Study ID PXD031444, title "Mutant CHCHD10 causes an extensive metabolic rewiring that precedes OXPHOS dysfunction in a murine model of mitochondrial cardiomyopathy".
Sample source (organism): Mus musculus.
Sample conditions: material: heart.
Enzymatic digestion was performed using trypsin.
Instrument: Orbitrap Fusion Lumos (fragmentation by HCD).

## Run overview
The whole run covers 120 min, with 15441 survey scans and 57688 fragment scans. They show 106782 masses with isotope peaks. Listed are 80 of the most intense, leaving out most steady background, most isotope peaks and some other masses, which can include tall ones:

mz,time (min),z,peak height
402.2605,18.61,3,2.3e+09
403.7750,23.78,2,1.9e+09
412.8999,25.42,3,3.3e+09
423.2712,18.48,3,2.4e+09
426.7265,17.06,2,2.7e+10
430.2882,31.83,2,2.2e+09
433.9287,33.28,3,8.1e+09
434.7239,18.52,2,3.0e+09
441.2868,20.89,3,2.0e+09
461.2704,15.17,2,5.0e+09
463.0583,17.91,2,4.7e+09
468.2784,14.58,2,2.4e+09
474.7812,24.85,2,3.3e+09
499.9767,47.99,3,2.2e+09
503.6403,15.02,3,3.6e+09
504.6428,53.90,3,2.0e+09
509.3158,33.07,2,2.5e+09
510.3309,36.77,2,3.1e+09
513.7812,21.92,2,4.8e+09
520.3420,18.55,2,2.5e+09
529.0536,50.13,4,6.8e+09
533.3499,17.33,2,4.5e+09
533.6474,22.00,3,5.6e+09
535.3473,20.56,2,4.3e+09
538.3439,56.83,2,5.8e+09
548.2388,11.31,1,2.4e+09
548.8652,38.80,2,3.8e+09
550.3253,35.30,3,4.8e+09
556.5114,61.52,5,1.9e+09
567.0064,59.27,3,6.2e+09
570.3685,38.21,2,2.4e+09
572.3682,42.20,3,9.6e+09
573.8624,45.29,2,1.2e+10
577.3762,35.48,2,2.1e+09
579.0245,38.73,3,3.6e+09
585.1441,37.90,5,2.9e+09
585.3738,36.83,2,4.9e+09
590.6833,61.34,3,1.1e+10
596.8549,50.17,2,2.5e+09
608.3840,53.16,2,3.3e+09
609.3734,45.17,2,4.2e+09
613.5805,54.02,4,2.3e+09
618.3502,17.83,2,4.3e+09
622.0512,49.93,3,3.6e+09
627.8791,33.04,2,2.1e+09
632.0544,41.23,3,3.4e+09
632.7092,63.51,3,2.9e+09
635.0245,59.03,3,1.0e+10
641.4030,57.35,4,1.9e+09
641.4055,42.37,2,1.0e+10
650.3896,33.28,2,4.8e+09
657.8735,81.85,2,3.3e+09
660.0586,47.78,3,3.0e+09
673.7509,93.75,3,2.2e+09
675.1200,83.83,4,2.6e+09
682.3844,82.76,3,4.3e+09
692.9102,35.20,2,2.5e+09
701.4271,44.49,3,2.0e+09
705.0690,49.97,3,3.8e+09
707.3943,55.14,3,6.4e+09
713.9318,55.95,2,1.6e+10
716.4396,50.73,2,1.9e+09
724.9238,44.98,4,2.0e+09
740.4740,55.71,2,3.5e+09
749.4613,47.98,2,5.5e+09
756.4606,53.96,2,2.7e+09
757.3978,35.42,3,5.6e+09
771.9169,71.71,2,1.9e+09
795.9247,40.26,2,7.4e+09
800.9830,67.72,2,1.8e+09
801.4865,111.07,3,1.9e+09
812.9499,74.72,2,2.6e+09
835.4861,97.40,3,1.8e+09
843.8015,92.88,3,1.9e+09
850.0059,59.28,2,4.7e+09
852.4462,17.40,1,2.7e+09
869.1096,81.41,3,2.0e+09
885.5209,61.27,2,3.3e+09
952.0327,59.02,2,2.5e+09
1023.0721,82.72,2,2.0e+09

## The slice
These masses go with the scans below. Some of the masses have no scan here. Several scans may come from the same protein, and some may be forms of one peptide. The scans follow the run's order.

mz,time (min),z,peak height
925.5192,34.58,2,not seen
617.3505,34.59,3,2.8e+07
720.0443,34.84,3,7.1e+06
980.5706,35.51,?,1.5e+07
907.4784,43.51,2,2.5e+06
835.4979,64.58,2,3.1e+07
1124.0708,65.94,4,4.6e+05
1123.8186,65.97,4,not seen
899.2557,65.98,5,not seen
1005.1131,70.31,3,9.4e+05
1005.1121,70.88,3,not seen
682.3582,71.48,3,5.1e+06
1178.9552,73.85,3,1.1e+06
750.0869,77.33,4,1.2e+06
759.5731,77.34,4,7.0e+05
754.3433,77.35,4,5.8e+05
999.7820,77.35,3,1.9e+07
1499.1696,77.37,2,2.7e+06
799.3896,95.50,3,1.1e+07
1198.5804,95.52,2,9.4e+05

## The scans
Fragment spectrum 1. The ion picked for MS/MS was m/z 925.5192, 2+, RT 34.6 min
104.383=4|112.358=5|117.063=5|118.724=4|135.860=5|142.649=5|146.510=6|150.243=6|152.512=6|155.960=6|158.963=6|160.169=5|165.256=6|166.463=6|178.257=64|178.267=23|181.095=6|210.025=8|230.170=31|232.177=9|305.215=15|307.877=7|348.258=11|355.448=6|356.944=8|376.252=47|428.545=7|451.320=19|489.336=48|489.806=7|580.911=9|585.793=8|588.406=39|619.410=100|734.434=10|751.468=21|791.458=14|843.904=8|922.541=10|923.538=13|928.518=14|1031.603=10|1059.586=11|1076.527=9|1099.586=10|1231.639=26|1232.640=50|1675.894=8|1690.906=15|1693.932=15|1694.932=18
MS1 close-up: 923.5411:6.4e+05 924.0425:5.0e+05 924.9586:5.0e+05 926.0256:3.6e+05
Ranked matches:
#1 [TMTpro]-ALVYGNHGDPAK[TMTpro] - very likely
Protein: Enoyl-[acyl-carrier-protein] reductase, mitochondrial (Mecr, Q9DCS3)
Fragment annotation: y1 +K[TMTpro] 451.320, y3 +PA 619.410, y4 +D 734.434, y5 +G 791.458, y6 +H 928.518, y8 +GN 1099.586, b1 +[TMTpro]-A 376.252, b2 +L 489.336, b3 +V 588.406, b4 +Y 751.468, b6 +GN 922.541, b7 +H 1059.586, b9 +GD 1231.639, a1 348.258, a7 1031.603, whole tag 305.215

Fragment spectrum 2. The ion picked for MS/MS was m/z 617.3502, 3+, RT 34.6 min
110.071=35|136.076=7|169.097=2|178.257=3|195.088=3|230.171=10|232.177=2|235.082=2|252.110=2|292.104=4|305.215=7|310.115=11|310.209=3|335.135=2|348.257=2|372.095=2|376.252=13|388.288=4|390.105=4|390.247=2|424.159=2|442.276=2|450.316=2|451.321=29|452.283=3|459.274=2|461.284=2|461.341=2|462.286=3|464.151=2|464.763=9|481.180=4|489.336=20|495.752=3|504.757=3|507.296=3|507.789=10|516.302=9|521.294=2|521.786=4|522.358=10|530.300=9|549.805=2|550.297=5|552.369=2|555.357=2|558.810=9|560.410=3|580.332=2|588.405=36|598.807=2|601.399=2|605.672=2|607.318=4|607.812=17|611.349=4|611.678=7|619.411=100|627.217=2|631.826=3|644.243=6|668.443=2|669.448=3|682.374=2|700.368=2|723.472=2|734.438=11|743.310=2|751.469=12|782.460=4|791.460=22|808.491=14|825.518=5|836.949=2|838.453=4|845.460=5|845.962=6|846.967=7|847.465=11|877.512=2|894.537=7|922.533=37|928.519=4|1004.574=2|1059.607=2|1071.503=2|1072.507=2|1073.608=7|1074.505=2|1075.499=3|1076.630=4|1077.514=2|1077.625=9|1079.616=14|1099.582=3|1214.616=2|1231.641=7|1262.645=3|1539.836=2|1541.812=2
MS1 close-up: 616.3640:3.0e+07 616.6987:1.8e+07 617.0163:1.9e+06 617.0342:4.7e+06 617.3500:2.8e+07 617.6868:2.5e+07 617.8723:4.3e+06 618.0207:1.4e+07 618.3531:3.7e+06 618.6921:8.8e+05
The same neutral mass as scan 1, at another charge and at about the same time. Shared peaks include scan 1's b6, b9, y1, y3, y4, y5, y6 and y8.
Ranked matches:
#1 [TMTpro]-ALVYGNHGDPAK[TMTpro] - near certain
Protein: Enoyl-[acyl-carrier-protein] reductase, mitochondrial (Mecr, Q9DCS3)
Fragment annotation: y1 +K[TMTpro] 451.321, y2 +A 522.358, y3 +P 619.411, y3^2+ 310.209, y4 +D 734.438, y5 +G 791.460, y6 +H 928.519, y6^2+ 464.763, y7^2+ +N 521.786, y8 +G 1099.582, y8^2+ 550.297, y9 +Y 1262.645, y9^2+ 631.826, b1 +[TMTpro]-A 376.252, b2 +L 489.336, b3 +V 588.405, b4 +Y 751.469, b5 +G 808.491, b6 +N 922.533, b7^2+ +H 530.300, b8^2+ +G 558.810, b9 +D 1231.641, b11^2+ +PA 700.368, y3-H2O 601.399, b7-H2O^2+ 521.294, b8-H2O^2+ 549.805, b9-NH3 1214.616, b9-H2O^2+ 607.318, b9-NH3^2+ 607.812, a1 348.257, a2 461.341, a3 560.410, a4 723.472, a6 894.537, prec-H2O^3+ 611.349, prec-NH3^3+ 611.678, int(PA) 169.097, int(HG) 195.088, int(NH) 252.110, int(HGD) 310.115, int(YGN) 335.135, int(NHGD) 424.159, immonium H 110.071, immonium Y 136.076, whole tag 305.215

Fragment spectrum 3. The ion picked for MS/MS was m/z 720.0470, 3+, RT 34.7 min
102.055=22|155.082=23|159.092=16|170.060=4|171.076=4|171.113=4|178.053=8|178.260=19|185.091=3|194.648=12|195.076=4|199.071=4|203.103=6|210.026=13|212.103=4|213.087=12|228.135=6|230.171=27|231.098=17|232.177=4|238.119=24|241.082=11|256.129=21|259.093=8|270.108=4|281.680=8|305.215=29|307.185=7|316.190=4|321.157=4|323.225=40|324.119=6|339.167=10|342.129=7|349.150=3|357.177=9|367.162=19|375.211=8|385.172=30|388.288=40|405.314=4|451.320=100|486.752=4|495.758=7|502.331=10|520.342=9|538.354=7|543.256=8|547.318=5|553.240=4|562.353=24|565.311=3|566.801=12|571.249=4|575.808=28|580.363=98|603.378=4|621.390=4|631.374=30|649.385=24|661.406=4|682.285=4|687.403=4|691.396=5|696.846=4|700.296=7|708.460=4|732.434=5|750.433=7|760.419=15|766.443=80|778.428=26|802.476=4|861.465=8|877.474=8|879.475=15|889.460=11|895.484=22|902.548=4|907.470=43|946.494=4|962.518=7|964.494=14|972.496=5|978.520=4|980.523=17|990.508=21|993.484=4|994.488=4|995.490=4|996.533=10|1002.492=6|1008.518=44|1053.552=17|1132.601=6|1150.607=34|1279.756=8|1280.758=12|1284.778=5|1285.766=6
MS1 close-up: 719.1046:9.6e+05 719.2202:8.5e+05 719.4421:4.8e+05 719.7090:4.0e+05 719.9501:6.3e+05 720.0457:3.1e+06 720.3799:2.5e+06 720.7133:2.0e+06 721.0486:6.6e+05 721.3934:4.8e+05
Ranked matches:
#1 ESK[TMTpro]EETPGTEWEK[TMTpro] - near certain
Protein: Clathrin light chain B (Cltb, Q6IRU5)
Fragment annotation: y1 +K[TMTpro] 451.320, y2 +E 580.363, y3 +W 766.443, y4 +E 895.484, y5 +T 996.533, y6 +G 1053.552, y7 +P 1150.607, y7^2+ 575.808, b3 +ESK[TMTpro] 649.385, b4 +E 778.428, b5 +E 907.470, b6 +T 1008.518, b10^2+ 696.846, y2-H2O 562.353, y2-H2O^2+ 281.680, y3-NH3^2+ 375.211, y4-H2O 877.474, y5-H2O 978.520, y7-H2O 1132.601, y7-H2O^2+ 566.801, y11-H2O^2+ 962.518, b2-H2O 199.071, b3-H2O 631.374, b3-H2O^2+ 316.190, b4-H2O 760.419, b5-H2O 889.460, b6-H2O 990.508, b6-H2O^2+ 495.758, a1 102.055, a3 621.390, a4 750.433, a5 879.475, a6 980.523, int(PG) 155.082, int(ET-CO) 203.103, int(ET-H2O) 213.087, int(ET) 231.098, int(TPG-H2O) 238.119, int(EE-H2O) 241.082, int(TPG) 256.129, int(EE) 259.093, int(TPGT) 357.177, int(ETPG) 385.172, int(SK[TMTpro]-H2O) 502.331, int(SK[TMTpro]) 520.342, int(PGTEW) 571.249, int(K[TMTpro]EE) 691.396, int(PGTEWE) 700.296, immonium W 159.092, whole tag 305.215

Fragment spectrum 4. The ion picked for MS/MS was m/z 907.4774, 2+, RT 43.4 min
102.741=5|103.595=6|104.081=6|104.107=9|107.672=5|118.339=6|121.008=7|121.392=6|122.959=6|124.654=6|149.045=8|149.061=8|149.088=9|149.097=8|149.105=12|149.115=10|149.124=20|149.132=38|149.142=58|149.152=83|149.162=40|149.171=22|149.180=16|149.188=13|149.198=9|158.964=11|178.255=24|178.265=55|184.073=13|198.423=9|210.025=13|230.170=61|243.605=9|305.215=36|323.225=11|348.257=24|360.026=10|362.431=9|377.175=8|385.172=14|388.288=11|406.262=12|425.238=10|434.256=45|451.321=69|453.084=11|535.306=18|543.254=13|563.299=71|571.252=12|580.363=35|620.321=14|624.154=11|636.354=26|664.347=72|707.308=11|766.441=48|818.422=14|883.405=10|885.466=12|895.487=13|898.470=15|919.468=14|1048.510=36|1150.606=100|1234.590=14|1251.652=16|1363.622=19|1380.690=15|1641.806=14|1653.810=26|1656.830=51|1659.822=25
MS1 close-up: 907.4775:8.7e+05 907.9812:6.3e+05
Compared with scan 3, this peptide measures about 344.18 Da lighter. Shared peaks include that scan's y1, y2, y3, y4 and y7. Shifted by that mass: scan 3's b4 to 434.256 (b1 here), b5 to 563.299 (b2 here), b6 to 664.347 (b3 here).
Ranked matches:
#1 [TMTpro]-EETPGTEWEK[TMTpro] - near certain
Protein: Clathrin light chain B (Cltb, Q6IRU5)
Fragment annotation: y1 +K[TMTpro] 451.321, y2 +E 580.363, y3 +W 766.441, y4 +E 895.487, y7 +PGT 1150.606, y8 +T 1251.652, y9 +E 1380.690, b1 +[TMTpro]-E 434.256, b2 +E 563.299, b3 +T 664.347, b5 +PG 818.422, b6 +T 919.468, b7 +E 1048.510, b8 +W 1234.590, b9 +E 1363.622, a1 406.262, a2 535.306, a3 636.354, prec-H2O^2+ 898.470, int(ETPG) 385.172, int(PGTEW) 571.252, whole tag 305.215

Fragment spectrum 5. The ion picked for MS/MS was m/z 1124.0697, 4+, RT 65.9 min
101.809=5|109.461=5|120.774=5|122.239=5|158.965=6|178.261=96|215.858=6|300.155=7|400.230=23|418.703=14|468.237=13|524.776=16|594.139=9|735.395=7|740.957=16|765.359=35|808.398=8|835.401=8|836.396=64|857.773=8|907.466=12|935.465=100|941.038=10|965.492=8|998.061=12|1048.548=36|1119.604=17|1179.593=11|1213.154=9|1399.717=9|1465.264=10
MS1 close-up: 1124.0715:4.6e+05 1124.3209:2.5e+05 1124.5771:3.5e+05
Ranked matches:
#1 [TMTpro]-TDEDAVLMDGLTESDTASVNENGLDDSEK[TMTpro]K[TMTpro]PQR isolated at M+1 - very likely
Protein: RNA-binding protein FXR1 (Fxr1, Q61584)
Fragment annotation: y3 +PQR 400.230, y7^2+ 740.957, y11^2+ 941.038, y12^2+ +N 998.061, y14^2+ +NE 1119.604, y20^2+ 1399.717, b4 765.359, b5 +A 836.396, b6 +V 935.465, b7 +L 1048.548, b8 +M 1179.593, a5 808.398, a6 907.466

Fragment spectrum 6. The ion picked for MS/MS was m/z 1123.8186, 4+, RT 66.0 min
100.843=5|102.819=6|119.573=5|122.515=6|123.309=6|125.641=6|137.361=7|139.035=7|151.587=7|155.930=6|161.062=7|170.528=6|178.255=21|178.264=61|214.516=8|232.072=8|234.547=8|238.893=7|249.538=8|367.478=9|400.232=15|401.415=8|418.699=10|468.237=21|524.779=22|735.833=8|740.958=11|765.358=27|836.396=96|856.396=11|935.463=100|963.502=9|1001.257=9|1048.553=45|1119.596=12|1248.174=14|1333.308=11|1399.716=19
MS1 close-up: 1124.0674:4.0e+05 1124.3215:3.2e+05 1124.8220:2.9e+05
Ranked matches:
#1 [TMTpro]-TDEDAVLMDGLTESDTASVNENGLDDSEK[TMTpro]K[TMTpro]PQR - very likely
Protein: RNA-binding protein FXR1 (Fxr1, Q61584)
Fragment annotation: y3 +PQR 400.232, y7^2+ 740.958, y14^2+ 1119.596, y17^2+ +ASV 1248.174, y20^2+ +SDT 1399.716, b4 765.358, b5 +A 836.396, b6 +V 935.463, b7 +L 1048.553

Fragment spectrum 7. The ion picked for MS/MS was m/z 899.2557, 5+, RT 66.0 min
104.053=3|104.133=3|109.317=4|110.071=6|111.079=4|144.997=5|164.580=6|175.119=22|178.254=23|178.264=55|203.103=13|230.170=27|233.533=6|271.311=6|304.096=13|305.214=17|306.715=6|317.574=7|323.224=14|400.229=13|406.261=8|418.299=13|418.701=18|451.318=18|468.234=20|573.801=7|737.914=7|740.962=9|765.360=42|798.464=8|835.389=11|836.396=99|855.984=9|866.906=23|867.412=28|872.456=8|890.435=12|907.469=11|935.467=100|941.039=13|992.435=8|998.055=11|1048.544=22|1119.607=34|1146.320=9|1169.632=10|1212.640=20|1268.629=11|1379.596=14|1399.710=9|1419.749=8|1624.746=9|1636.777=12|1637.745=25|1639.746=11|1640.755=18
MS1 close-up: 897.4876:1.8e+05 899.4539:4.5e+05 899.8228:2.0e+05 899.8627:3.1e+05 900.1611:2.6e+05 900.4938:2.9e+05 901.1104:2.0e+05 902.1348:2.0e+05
The same neutral mass as scan 6, at another charge and at about the same time. Recurring here: that scan's b4, b5, b6, b7, y3, y7^2+, y14^2+ and y20^2+.
Ranked matches:
#1 [TMTpro]-TDEDAVLMDGLTESDTASVNENGLDDSEK[TMTpro]K[TMTpro]PQR - very likely
Protein: RNA-binding protein FXR1 (Fxr1, Q61584)
Fragment annotation: y1 +R 175.119, y3 +PQ 400.229, y7^2+ 740.962, y8^2+ +D 798.464, y9^2+ +D 855.984, y11^2+ +GL 941.039, y12^2+ +N 998.055, y14^2+ +NE 1119.607, y16^2+ +SV 1212.640, y20^2+ 1399.710, b1 +[TMTpro]-T 406.261, b4 +DED 765.360, b5 +A 836.396, b6 +V 935.467, b7 +L 1048.544, a6 907.469, int(MDG) 304.096, immonium M 104.053, whole tag 305.214

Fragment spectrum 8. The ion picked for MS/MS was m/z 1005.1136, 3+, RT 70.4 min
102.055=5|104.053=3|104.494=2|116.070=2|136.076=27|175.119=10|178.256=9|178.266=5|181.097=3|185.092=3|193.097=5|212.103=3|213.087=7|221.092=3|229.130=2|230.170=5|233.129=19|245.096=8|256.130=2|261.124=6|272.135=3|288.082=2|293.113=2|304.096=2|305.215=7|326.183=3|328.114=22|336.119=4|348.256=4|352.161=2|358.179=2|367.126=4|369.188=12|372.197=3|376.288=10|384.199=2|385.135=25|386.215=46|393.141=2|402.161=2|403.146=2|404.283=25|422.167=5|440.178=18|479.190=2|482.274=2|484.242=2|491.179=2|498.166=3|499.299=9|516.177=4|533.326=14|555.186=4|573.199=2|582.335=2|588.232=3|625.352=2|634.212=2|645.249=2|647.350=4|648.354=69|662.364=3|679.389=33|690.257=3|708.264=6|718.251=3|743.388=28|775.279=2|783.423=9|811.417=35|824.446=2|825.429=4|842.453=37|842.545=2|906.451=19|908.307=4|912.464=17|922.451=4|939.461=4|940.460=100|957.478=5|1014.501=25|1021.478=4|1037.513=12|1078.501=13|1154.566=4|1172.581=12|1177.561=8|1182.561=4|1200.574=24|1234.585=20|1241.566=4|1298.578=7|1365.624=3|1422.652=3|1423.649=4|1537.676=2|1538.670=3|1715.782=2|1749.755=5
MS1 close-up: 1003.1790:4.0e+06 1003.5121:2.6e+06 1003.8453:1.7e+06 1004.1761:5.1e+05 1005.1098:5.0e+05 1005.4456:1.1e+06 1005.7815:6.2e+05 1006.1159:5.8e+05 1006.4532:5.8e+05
Ranked matches:
#1 [TMTpro]-VEDYEPYPDDGMGYGDYPM[Oxidation]LPNR - near certain
Protein: NADH dehydrogenase [ubiquinone] 1 beta subcomplex subunit 8, mitochondrial (Ndufb8, Q9D6J5)
Fragment annotation: y1 +R 175.119, y3 +PN 386.215, y4 +L 499.299, y6 +PM[Oxidation] 743.388, y6^2+ 372.197, y7 +Y 906.451, y8 +D 1021.478, y9 +G 1078.501, y10 +Y 1241.566, y11 +G 1298.578, b1 +[TMTpro]-V 404.283, b2 +E 533.326, b3 +D 648.354, b4 +Y 811.417, b5 +E 940.460, b6 +P 1037.513, b7 +Y 1200.574, y2-NH3 272.135, y3-NH3 369.188, y4-NH3 482.274, y5-CH4SO 582.335, y6-CH4SO 679.389, y7-CH4SO 842.453, y8-CH4SO 957.478, y9-CH4SO 1014.501, y10-CH4SO 1177.561, y11-CH4SO 1234.585, y12-CH4SO 1365.624, y13-CH4SO 1422.652, y14-CH4SO 1537.676, y16-CH4SO 1749.755, b5-H2O 922.451, b7-H2O 1182.561, a1 376.288, a4 783.423, a5 912.464, a7 1172.581, int(PD-CO) 185.092, int(GY-CO) 193.097, int(PN) 212.103, int(PD) 213.087, int(GY) 221.092, int(PY-CO) 233.129, int(PM[Oxidation]) 245.096, int(PY) 261.124, int(DDG) 288.082, int(YE) 293.113, int(DGM) 304.096, int(PDD) 328.114, int(YGD) 336.119, int(PYP) 358.179, int(PDDG) 385.135, int(GYGD) 393.141, int(YPDD) 491.179, int(PDDGM) 516.177, int(PDDGMG) 573.199, int(PYPDD) 588.232, int(PYPDDG) 645.249, immonium E 102.055, immonium M 104.053, immonium Y 136.076, whole tag 305.215, y13-CH4SO M+1 1423.649, y14-CH4SO M+1 1538.670

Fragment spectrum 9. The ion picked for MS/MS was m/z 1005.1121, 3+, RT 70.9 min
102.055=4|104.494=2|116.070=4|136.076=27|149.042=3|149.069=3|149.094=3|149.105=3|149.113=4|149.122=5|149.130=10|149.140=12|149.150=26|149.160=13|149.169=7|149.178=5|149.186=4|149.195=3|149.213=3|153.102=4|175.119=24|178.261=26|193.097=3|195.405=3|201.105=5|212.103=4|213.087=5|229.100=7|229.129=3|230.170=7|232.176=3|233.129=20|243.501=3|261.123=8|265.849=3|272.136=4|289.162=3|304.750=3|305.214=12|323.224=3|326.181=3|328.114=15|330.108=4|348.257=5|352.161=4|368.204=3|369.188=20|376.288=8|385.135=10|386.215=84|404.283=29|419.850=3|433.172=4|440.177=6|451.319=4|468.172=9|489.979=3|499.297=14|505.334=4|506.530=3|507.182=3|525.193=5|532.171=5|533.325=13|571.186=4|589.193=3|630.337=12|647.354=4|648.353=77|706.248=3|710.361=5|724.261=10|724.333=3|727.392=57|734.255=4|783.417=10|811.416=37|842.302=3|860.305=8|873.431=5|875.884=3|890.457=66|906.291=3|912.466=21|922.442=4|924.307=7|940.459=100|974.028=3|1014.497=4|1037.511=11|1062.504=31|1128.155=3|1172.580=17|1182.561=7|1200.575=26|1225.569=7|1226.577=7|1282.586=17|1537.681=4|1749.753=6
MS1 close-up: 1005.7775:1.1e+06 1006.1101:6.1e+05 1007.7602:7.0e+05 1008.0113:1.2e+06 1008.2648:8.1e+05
Same precursor as scan 8. A modification may sit on another residue here, which would move the fragments between the two sites. Recurring here: scan 8's b3, b4, b5, b6, b7, y1, y3 and y4.
Ranked matches:
#1 [TMTpro]-VEDYEPYPDDGM[Oxidation]GYGDYPMLPNR - near certain
Protein: NADH dehydrogenase [ubiquinone] 1 beta subcomplex subunit 8, mitochondrial (Ndufb8, Q9D6J5)
Fragment annotation: y1 +R 175.119, y2 +N 289.162, y3 +P 386.215, y4 +L 499.297, y5 +M 630.337, y6 +P 727.392, y7 +Y 890.457, y9 +GD 1062.504, y10 +Y 1225.569, y11 +G 1282.586, b1 +[TMTpro]-V 404.283, b2 +E 533.325, b3 +D 648.353, b4 +Y 811.416, b5 +E 940.459, b6 +P 1037.511, b7 +Y 1200.575, y2-NH3 272.136, y3-H2O 368.204, y3-NH3 369.188, y6-NH3 710.361, y7-NH3 873.431, y14-CH4SO 1537.681, y16-CH4SO 1749.753, b5-H2O 922.442, b7-H2O 1182.561, a1 376.288, a2 505.334, a4 783.417, a5 912.466, a7 1172.580, int(PM-CO) 201.105, int(PN) 212.103, int(PD) 213.087, int(PM) 229.100, int(PY-CO) 233.129, int(PY) 261.123, int(PDD) 328.114, int(PDDG) 385.135, int(GDYP) 433.172, int(PDDGM[Oxidation]) 532.171, int(PDDGM[Oxidation]G) 589.193, immonium E 102.055, immonium Y 136.076, whole tag 305.214, y10 M+1 1226.577

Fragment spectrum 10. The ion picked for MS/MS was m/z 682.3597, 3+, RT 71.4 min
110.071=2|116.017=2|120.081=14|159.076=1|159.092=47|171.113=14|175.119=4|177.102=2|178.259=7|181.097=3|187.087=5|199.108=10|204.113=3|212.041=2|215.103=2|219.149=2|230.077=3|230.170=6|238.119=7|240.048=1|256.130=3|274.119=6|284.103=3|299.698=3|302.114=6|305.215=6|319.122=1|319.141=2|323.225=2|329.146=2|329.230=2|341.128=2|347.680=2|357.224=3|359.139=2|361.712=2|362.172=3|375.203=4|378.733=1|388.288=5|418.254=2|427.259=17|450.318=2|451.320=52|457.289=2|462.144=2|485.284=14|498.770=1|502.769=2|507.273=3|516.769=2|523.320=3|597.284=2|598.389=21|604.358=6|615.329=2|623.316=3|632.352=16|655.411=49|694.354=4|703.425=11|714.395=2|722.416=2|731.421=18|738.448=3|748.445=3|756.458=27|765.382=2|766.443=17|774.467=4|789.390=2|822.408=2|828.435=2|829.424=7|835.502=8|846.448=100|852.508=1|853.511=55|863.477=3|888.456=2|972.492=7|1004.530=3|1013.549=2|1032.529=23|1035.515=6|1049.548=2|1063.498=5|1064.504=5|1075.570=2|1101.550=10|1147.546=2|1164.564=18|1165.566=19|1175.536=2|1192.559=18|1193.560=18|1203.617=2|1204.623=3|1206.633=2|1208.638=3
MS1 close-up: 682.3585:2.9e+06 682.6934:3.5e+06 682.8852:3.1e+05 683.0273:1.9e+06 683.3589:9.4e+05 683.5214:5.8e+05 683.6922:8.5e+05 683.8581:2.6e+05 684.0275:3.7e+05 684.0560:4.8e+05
Ranked matches:
#1 RSIQFVDWC[Carbamidomethyl]PTGFK[TMTpro] - near certain
Protein: Tubulin alpha-1B chain (Tuba1b, P05213) (or a close relative)
Fragment annotation: y1 +K[TMTpro] 451.320, y2 +F 598.389, y2^2+ 299.698, y3 +G 655.411, y4 +T 756.458, y4^2+ 378.733, y5 +P 853.511, y5^2+ 427.259, y6 +C[Carbamidomethyl] 1013.549, y6^2+ 507.273, b3 +RSI 357.224, b4 +Q 485.284, b5 +F 632.352, b6 +V 731.421, b7 +D 846.448, b8 +W 1032.529, b8^2+ 516.769, b9 +C[Carbamidomethyl] 1192.559, y4-H2O 738.448, y5-H2O 835.502, y5-H2O^2+ 418.254, b5-NH3 615.329, b6-NH3 714.395, b7-H2O 828.435, b7-NH3 829.424, b9-NH3 1175.536, a3 329.230, a4 457.289, a5 604.358, a6 703.425, a8 1004.530, a9 1164.564, int(TG) 159.076, int(PT-CO) 171.113, int(PT-H2O) 181.097, int(PT) 199.108, int(VD) 215.103, int(PTG-H2O) 238.119, int(PTG) 256.130, int(DW-CO) 274.119, int(DW) 302.114, int(C[Carbamidomethyl]PT-H2O) 341.128, int(C[Carbamidomethyl]PT) 359.139, int(FVD) 362.172, int(QFV) 375.203, int(DWC[Carbamidomethyl]) 462.144, immonium F 120.081, immonium W 159.092, whole tag 305.215, a9 M+1 1165.566, b9 M+1 1193.560

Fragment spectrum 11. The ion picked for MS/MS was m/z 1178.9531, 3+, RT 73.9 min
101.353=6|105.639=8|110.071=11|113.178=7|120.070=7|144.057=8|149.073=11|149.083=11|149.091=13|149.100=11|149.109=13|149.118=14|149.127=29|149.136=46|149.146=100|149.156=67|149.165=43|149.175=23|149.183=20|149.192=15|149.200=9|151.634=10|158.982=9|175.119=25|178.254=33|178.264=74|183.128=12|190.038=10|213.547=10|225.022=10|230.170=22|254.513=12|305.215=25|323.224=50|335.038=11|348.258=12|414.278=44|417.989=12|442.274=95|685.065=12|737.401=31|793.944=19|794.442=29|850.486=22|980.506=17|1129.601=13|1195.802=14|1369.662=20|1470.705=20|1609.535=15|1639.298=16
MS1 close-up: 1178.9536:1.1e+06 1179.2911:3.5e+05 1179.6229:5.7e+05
Ranked matches: none found

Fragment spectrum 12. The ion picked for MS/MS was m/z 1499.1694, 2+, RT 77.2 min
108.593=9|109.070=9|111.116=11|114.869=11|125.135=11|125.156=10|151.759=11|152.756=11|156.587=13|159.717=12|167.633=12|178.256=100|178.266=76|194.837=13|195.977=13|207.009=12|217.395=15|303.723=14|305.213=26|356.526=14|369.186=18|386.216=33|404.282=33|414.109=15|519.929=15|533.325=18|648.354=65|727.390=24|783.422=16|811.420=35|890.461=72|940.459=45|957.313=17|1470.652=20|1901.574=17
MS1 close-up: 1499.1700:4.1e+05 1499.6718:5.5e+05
Compared with scan 9, this peptide measures about 15.99 Da lighter. Recurring here: that scan's b1, b2, b3, b4, b5, y3, y6 and y7.
Ranked matches:
#1 [TMTpro]-VEDYEPYPDDGMGYGDYPMLPNR - very likely
Protein: NADH dehydrogenase [ubiquinone] 1 beta subcomplex subunit 8, mitochondrial (Ndufb8, Q9D6J5)
Fragment annotation: y3 +PNR 386.216, y6 +PML 727.390, y7 +Y 890.461, y13 1470.652, b1 +[TMTpro]-V 404.282, b2 +E 533.325, b3 +D 648.354, b4 +Y 811.420, b5 +E 940.459, y3-NH3 369.186, a4 783.422, whole tag 305.213

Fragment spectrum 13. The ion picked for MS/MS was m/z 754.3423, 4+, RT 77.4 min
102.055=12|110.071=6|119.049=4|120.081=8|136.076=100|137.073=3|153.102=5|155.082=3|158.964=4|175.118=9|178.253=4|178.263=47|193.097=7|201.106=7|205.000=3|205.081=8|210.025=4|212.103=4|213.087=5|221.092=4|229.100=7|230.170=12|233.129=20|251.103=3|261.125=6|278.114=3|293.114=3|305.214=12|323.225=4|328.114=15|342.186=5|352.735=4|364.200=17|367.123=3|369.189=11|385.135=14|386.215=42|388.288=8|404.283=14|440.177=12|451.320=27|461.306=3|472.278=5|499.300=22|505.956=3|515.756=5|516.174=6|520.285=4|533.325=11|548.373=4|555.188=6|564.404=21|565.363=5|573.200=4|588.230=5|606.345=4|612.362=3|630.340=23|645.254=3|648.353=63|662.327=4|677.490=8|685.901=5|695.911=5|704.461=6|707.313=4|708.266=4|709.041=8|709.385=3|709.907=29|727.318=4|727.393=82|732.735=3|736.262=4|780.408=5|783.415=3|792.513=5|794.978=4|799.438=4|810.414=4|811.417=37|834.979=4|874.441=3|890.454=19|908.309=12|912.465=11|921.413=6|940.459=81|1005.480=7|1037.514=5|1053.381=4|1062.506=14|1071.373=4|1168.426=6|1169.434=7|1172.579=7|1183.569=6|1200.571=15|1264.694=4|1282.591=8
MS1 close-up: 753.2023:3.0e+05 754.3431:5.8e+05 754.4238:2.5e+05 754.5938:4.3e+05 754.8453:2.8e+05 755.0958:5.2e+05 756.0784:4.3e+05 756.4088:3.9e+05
Ranked matches:
#1 [TMTpro]-VEDYEPYPDDGM[Oxidation]GYGDYPMLPNR isolated at M+1 - likely
#2 [TMTpro]-VEDYEPYP[Oxidation]DDGMGYGDYPMLPNR isolated at M+1 - long shot
The site of the modification is ambiguous.
Protein: NADH dehydrogenase [ubiquinone] 1 beta subcomplex subunit 8, mitochondrial (Ndufb8, Q9D6J5)
Fragment annotation under the best match: y1 +R 175.118, y3 +PN 386.215, y4 +L 499.300, y5 +M 630.340, y6 +P 727.393, y6^2+ 364.200, y7 +Y 890.454, y8 +D 1005.480, y9 +G 1062.506, y11 +GY 1282.591, b1 +[TMTpro]-V 404.283, b2 +E 533.325, b3 +D 648.353, b4 +Y 811.417, b5 +E 940.459, b6 +P 1037.514, b7 +Y 1200.571, y3-NH3 369.189, a5 912.465, a7 1172.579, int(GY-CO) 193.097, int(PM-CO) 201.106, int(PN) 212.103, int(PD) 213.087, int(GY) 221.092, int(PM) 229.100, int(PY-CO) 233.129, int(PY) 261.125, int(GYG) 278.114, int(YE) 293.114, int(PDD) 328.114, int(PML) 342.186, int(PDDG) 385.135, int(PYPDD) 588.230, int(PYPDDG) 645.254, immonium E 102.055, immonium Y 136.076, whole tag 305.214

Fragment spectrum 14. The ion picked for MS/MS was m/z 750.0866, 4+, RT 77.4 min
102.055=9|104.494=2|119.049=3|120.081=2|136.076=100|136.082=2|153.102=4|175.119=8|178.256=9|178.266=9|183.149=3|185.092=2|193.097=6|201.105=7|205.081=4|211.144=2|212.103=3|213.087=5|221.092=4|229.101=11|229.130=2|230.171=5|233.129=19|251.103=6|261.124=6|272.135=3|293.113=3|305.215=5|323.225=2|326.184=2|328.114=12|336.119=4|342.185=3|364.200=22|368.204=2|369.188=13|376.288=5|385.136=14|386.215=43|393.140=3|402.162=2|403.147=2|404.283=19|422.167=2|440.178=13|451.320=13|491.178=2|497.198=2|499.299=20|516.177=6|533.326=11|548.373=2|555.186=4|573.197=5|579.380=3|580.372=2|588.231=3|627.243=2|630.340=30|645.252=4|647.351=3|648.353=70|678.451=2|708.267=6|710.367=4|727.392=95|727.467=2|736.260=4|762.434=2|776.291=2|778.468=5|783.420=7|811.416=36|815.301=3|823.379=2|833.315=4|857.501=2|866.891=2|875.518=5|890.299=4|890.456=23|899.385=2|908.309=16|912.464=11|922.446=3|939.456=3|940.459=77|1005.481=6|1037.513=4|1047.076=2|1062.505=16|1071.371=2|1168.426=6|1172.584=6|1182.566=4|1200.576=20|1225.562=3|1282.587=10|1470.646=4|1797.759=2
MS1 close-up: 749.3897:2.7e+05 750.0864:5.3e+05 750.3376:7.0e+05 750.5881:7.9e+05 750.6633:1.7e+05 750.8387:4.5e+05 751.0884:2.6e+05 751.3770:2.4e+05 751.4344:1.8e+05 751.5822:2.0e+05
Same neutral mass as scan 12, in a different charge state and at about the same time. The peaks in common include that scan's b2, b3, b4, b5, y3, y6, y7 and y13.
Ranked matches:
#1 [TMTpro]-VEDYEPYPDDGMGYGDYPMLPNR - near certain
Protein: NADH dehydrogenase [ubiquinone] 1 beta subcomplex subunit 8, mitochondrial (Ndufb8, Q9D6J5)
Fragment annotation: y1 +R 175.119, y3 +PN 386.215, y4 +L 499.299, y5 +M 630.340, y6 +P 727.392, y6^2+ 364.200, y7 +Y 890.456, y8 +D 1005.481, y9 +G 1062.505, y10 +Y 1225.562, y11 +G 1282.587, y13 +GM 1470.646, y16 +PDD 1797.759, y16^2+ 899.385, b1 +[TMTpro]-V 404.283, b2 +E 533.326, b3 +D 648.353, b4 +Y 811.416, b5 +E 940.459, b6 +P 1037.513, b7 +Y 1200.576, y2-NH3 272.135, y3-H2O 368.204, y3-NH3 369.188, y6-NH3 710.367, b5-H2O 922.446, b7-H2O 1182.566, a1 376.288, a4 783.420, a5 912.464, a7 1172.584, int(LP-CO) 183.149, int(PD-CO) 185.092, int(GY-CO) 193.097, int(PM-CO) 201.105, int(LP) 211.144, int(PN) 212.103, int(PD) 213.087, int(GY) 221.092, int(PM) 229.101, int(PY-CO) 233.129, int(PY) 261.124, int(YE) 293.113, int(PDD) 328.114, int(YGD) 336.119, int(PML) 342.185, int(PDDG) 385.136, int(GYGD) 393.140, int(YPDD) 491.178, int(PDDGM) 516.177, int(PDDGMG) 573.197, int(PYPDD) 588.231, int(PYPDDG) 645.252, immonium E 102.055, immonium Y 136.076, whole tag 305.215

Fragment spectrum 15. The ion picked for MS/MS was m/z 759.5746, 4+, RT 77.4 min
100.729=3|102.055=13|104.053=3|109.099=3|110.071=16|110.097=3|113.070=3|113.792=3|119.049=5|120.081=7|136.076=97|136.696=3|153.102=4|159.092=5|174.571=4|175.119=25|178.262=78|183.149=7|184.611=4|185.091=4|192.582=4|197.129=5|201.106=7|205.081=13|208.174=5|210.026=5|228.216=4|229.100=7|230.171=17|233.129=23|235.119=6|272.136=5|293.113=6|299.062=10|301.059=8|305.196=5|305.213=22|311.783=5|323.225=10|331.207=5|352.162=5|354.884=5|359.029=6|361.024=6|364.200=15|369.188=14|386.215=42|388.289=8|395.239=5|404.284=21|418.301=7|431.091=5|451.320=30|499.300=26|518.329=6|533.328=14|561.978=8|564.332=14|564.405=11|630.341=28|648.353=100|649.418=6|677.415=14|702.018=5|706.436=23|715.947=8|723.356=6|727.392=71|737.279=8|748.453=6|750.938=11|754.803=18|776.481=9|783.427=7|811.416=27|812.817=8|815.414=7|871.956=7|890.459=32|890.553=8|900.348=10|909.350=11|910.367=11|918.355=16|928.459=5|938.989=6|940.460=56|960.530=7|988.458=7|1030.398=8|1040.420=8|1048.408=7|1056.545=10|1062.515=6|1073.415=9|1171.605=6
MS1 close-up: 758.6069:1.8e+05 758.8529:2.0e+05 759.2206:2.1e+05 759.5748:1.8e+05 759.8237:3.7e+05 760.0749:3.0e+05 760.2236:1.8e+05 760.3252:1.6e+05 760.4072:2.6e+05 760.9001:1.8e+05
Compared with scan 12, the neutral mass is about 37.95 Da heavier. Shared peaks include scan 12's b1, b2, b3, b4, b5, y3, y6 and y7.
Ranked matches:
#1 [TMTpro]-VEDYEPYPDDGMGYGDYPMLPNR, carrying a calcium ion in place of two protons (+37.947 Da) at an undetermined site - very likely
Protein: NADH dehydrogenase [ubiquinone] 1 beta subcomplex subunit 8, mitochondrial (Ndufb8, Q9D6J5)
Fragment annotation: y1 +R 175.119, y3 +PN 386.215, y4 +L 499.300, y5 +M 630.341, y6 +P 727.392, y6^2+ 364.200, y7 +Y 890.459, y13^2+ 754.803, y16^2+ +PDD 918.355, y18^2+ +PY 1048.408, b1 +[TMTpro]-V 404.284, b2 +E 533.328, b3 +D 648.353, b4 +Y 811.416, b5 +E 940.460, y2-NH3 272.136, y3-NH3 369.188, y16-H2O^2+ 909.350, a4 783.427, int(PM-CO) 201.106, int(PM) 229.100, int(YE) 293.113, int(GYGD[Cation:Ca]) 431.091, immonium E 102.055, immonium M 104.053, immonium Y 136.076, whole tag 305.213

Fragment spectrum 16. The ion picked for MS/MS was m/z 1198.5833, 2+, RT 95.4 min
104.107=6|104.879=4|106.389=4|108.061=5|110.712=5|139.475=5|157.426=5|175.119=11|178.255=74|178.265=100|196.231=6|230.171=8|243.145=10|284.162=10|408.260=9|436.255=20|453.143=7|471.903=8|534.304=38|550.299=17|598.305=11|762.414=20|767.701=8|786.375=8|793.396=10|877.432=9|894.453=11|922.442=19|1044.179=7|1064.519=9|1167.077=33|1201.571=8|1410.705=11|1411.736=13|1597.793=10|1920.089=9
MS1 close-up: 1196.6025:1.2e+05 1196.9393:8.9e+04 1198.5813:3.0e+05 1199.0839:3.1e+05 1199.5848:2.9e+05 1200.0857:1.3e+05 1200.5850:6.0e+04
Ranked matches:
#1 [TMTpro]-MNWGEPIHWDLDM[Oxidation]YIR - very likely
Protein: NADH dehydrogenase [ubiquinone] 1 beta subcomplex subunit 8, mitochondrial (Ndufb8, Q9D6J5)
Fragment annotation: y1 +R 175.119, y4 +M[Oxidation]YI 598.305, b1 +[TMTpro]-M 436.255, b2 +N 550.299, b4 +WG 793.396, b5 +E 922.442, y4-CH4SO 534.304, y6-CH4SO 762.414, a1 408.260

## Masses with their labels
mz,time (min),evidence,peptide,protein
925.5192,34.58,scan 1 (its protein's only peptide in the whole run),[TMTpro]-ALVYGNHGDPAK[TMTpro],Mecr (rests on one peptide)
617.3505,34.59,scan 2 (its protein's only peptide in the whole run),[TMTpro]-ALVYGNHGDPAK[TMTpro],Mecr (rests on one peptide)
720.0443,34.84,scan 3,ESK[TMTpro]EETPGTEWEK[TMTpro],Cltb
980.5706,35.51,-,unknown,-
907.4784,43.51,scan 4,[TMTpro]-EETPGTEWEK[TMTpro],Cltb
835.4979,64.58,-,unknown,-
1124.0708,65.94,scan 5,[TMTpro]-TDEDAVLMDGLTESDTASVNENGLDDSEK[TMTpro]K[TMTpro]PQR isolated at M+1,Fxr1
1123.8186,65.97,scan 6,[TMTpro]-TDEDAVLMDGLTESDTASVNENGLDDSEK[TMTpro]K[TMTpro]PQR,Fxr1
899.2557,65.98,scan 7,[TMTpro]-TDEDAVLMDGLTESDTASVNENGLDDSEK[TMTpro]K[TMTpro]PQR,Fxr1
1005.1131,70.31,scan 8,[TMTpro]-VEDYEPYPDDGMGYGDYPM[Oxidation]LPNR,Ndufb8
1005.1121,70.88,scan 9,[TMTpro]-VEDYEPYPDDGM[Oxidation]GYGDYPMLPNR,Ndufb8
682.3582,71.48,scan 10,RSIQFVDWC[Carbamidomethyl]PTGFK[TMTpro],Tuba1b (or a close relative)
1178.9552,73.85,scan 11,unknown,-
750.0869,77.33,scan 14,[TMTpro]-VEDYEPYPDDGMGYGDYPMLPNR,Ndufb8
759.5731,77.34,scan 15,[TMTpro]-VEDYEPYPDDGMGYGDYPMLPNR with a calcium ion in place of two protons (+37.947 Da) (unlocalised),Ndufb8
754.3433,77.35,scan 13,[TMTpro]-VEDYEPYPDDGM[Oxidation]GYGDYPMLPNR isolated at M+1 (site uncertain),Ndufb8
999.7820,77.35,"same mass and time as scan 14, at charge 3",[TMTpro]-VEDYEPYPDDGMGYGDYPMLPNR,Ndufb8
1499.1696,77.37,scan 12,[TMTpro]-VEDYEPYPDDGMGYGDYPMLPNR,Ndufb8
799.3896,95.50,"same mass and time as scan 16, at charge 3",[TMTpro]-MNWGEPIHWDLDM[Oxidation]YIR,Ndufb8
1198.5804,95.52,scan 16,[TMTpro]-MNWGEPIHWDLDM[Oxidation]YIR,Ndufb8

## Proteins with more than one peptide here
- Scans 3 and 4: 2 peptides of Clathrin light chain B (Cltb, Q6IRU5). These scans cover residues 182-194 of its 229 residues.
- Scans 8, 9, 12, 13, 14, 15 and 16: 2 peptides of NADH dehydrogenase [ubiquinone] 1 beta subcomplex subunit 8, mitochondrial (Ndufb8, Q9D6J5). These scans cover residues 59-81 and 99-114 of its 186 residues.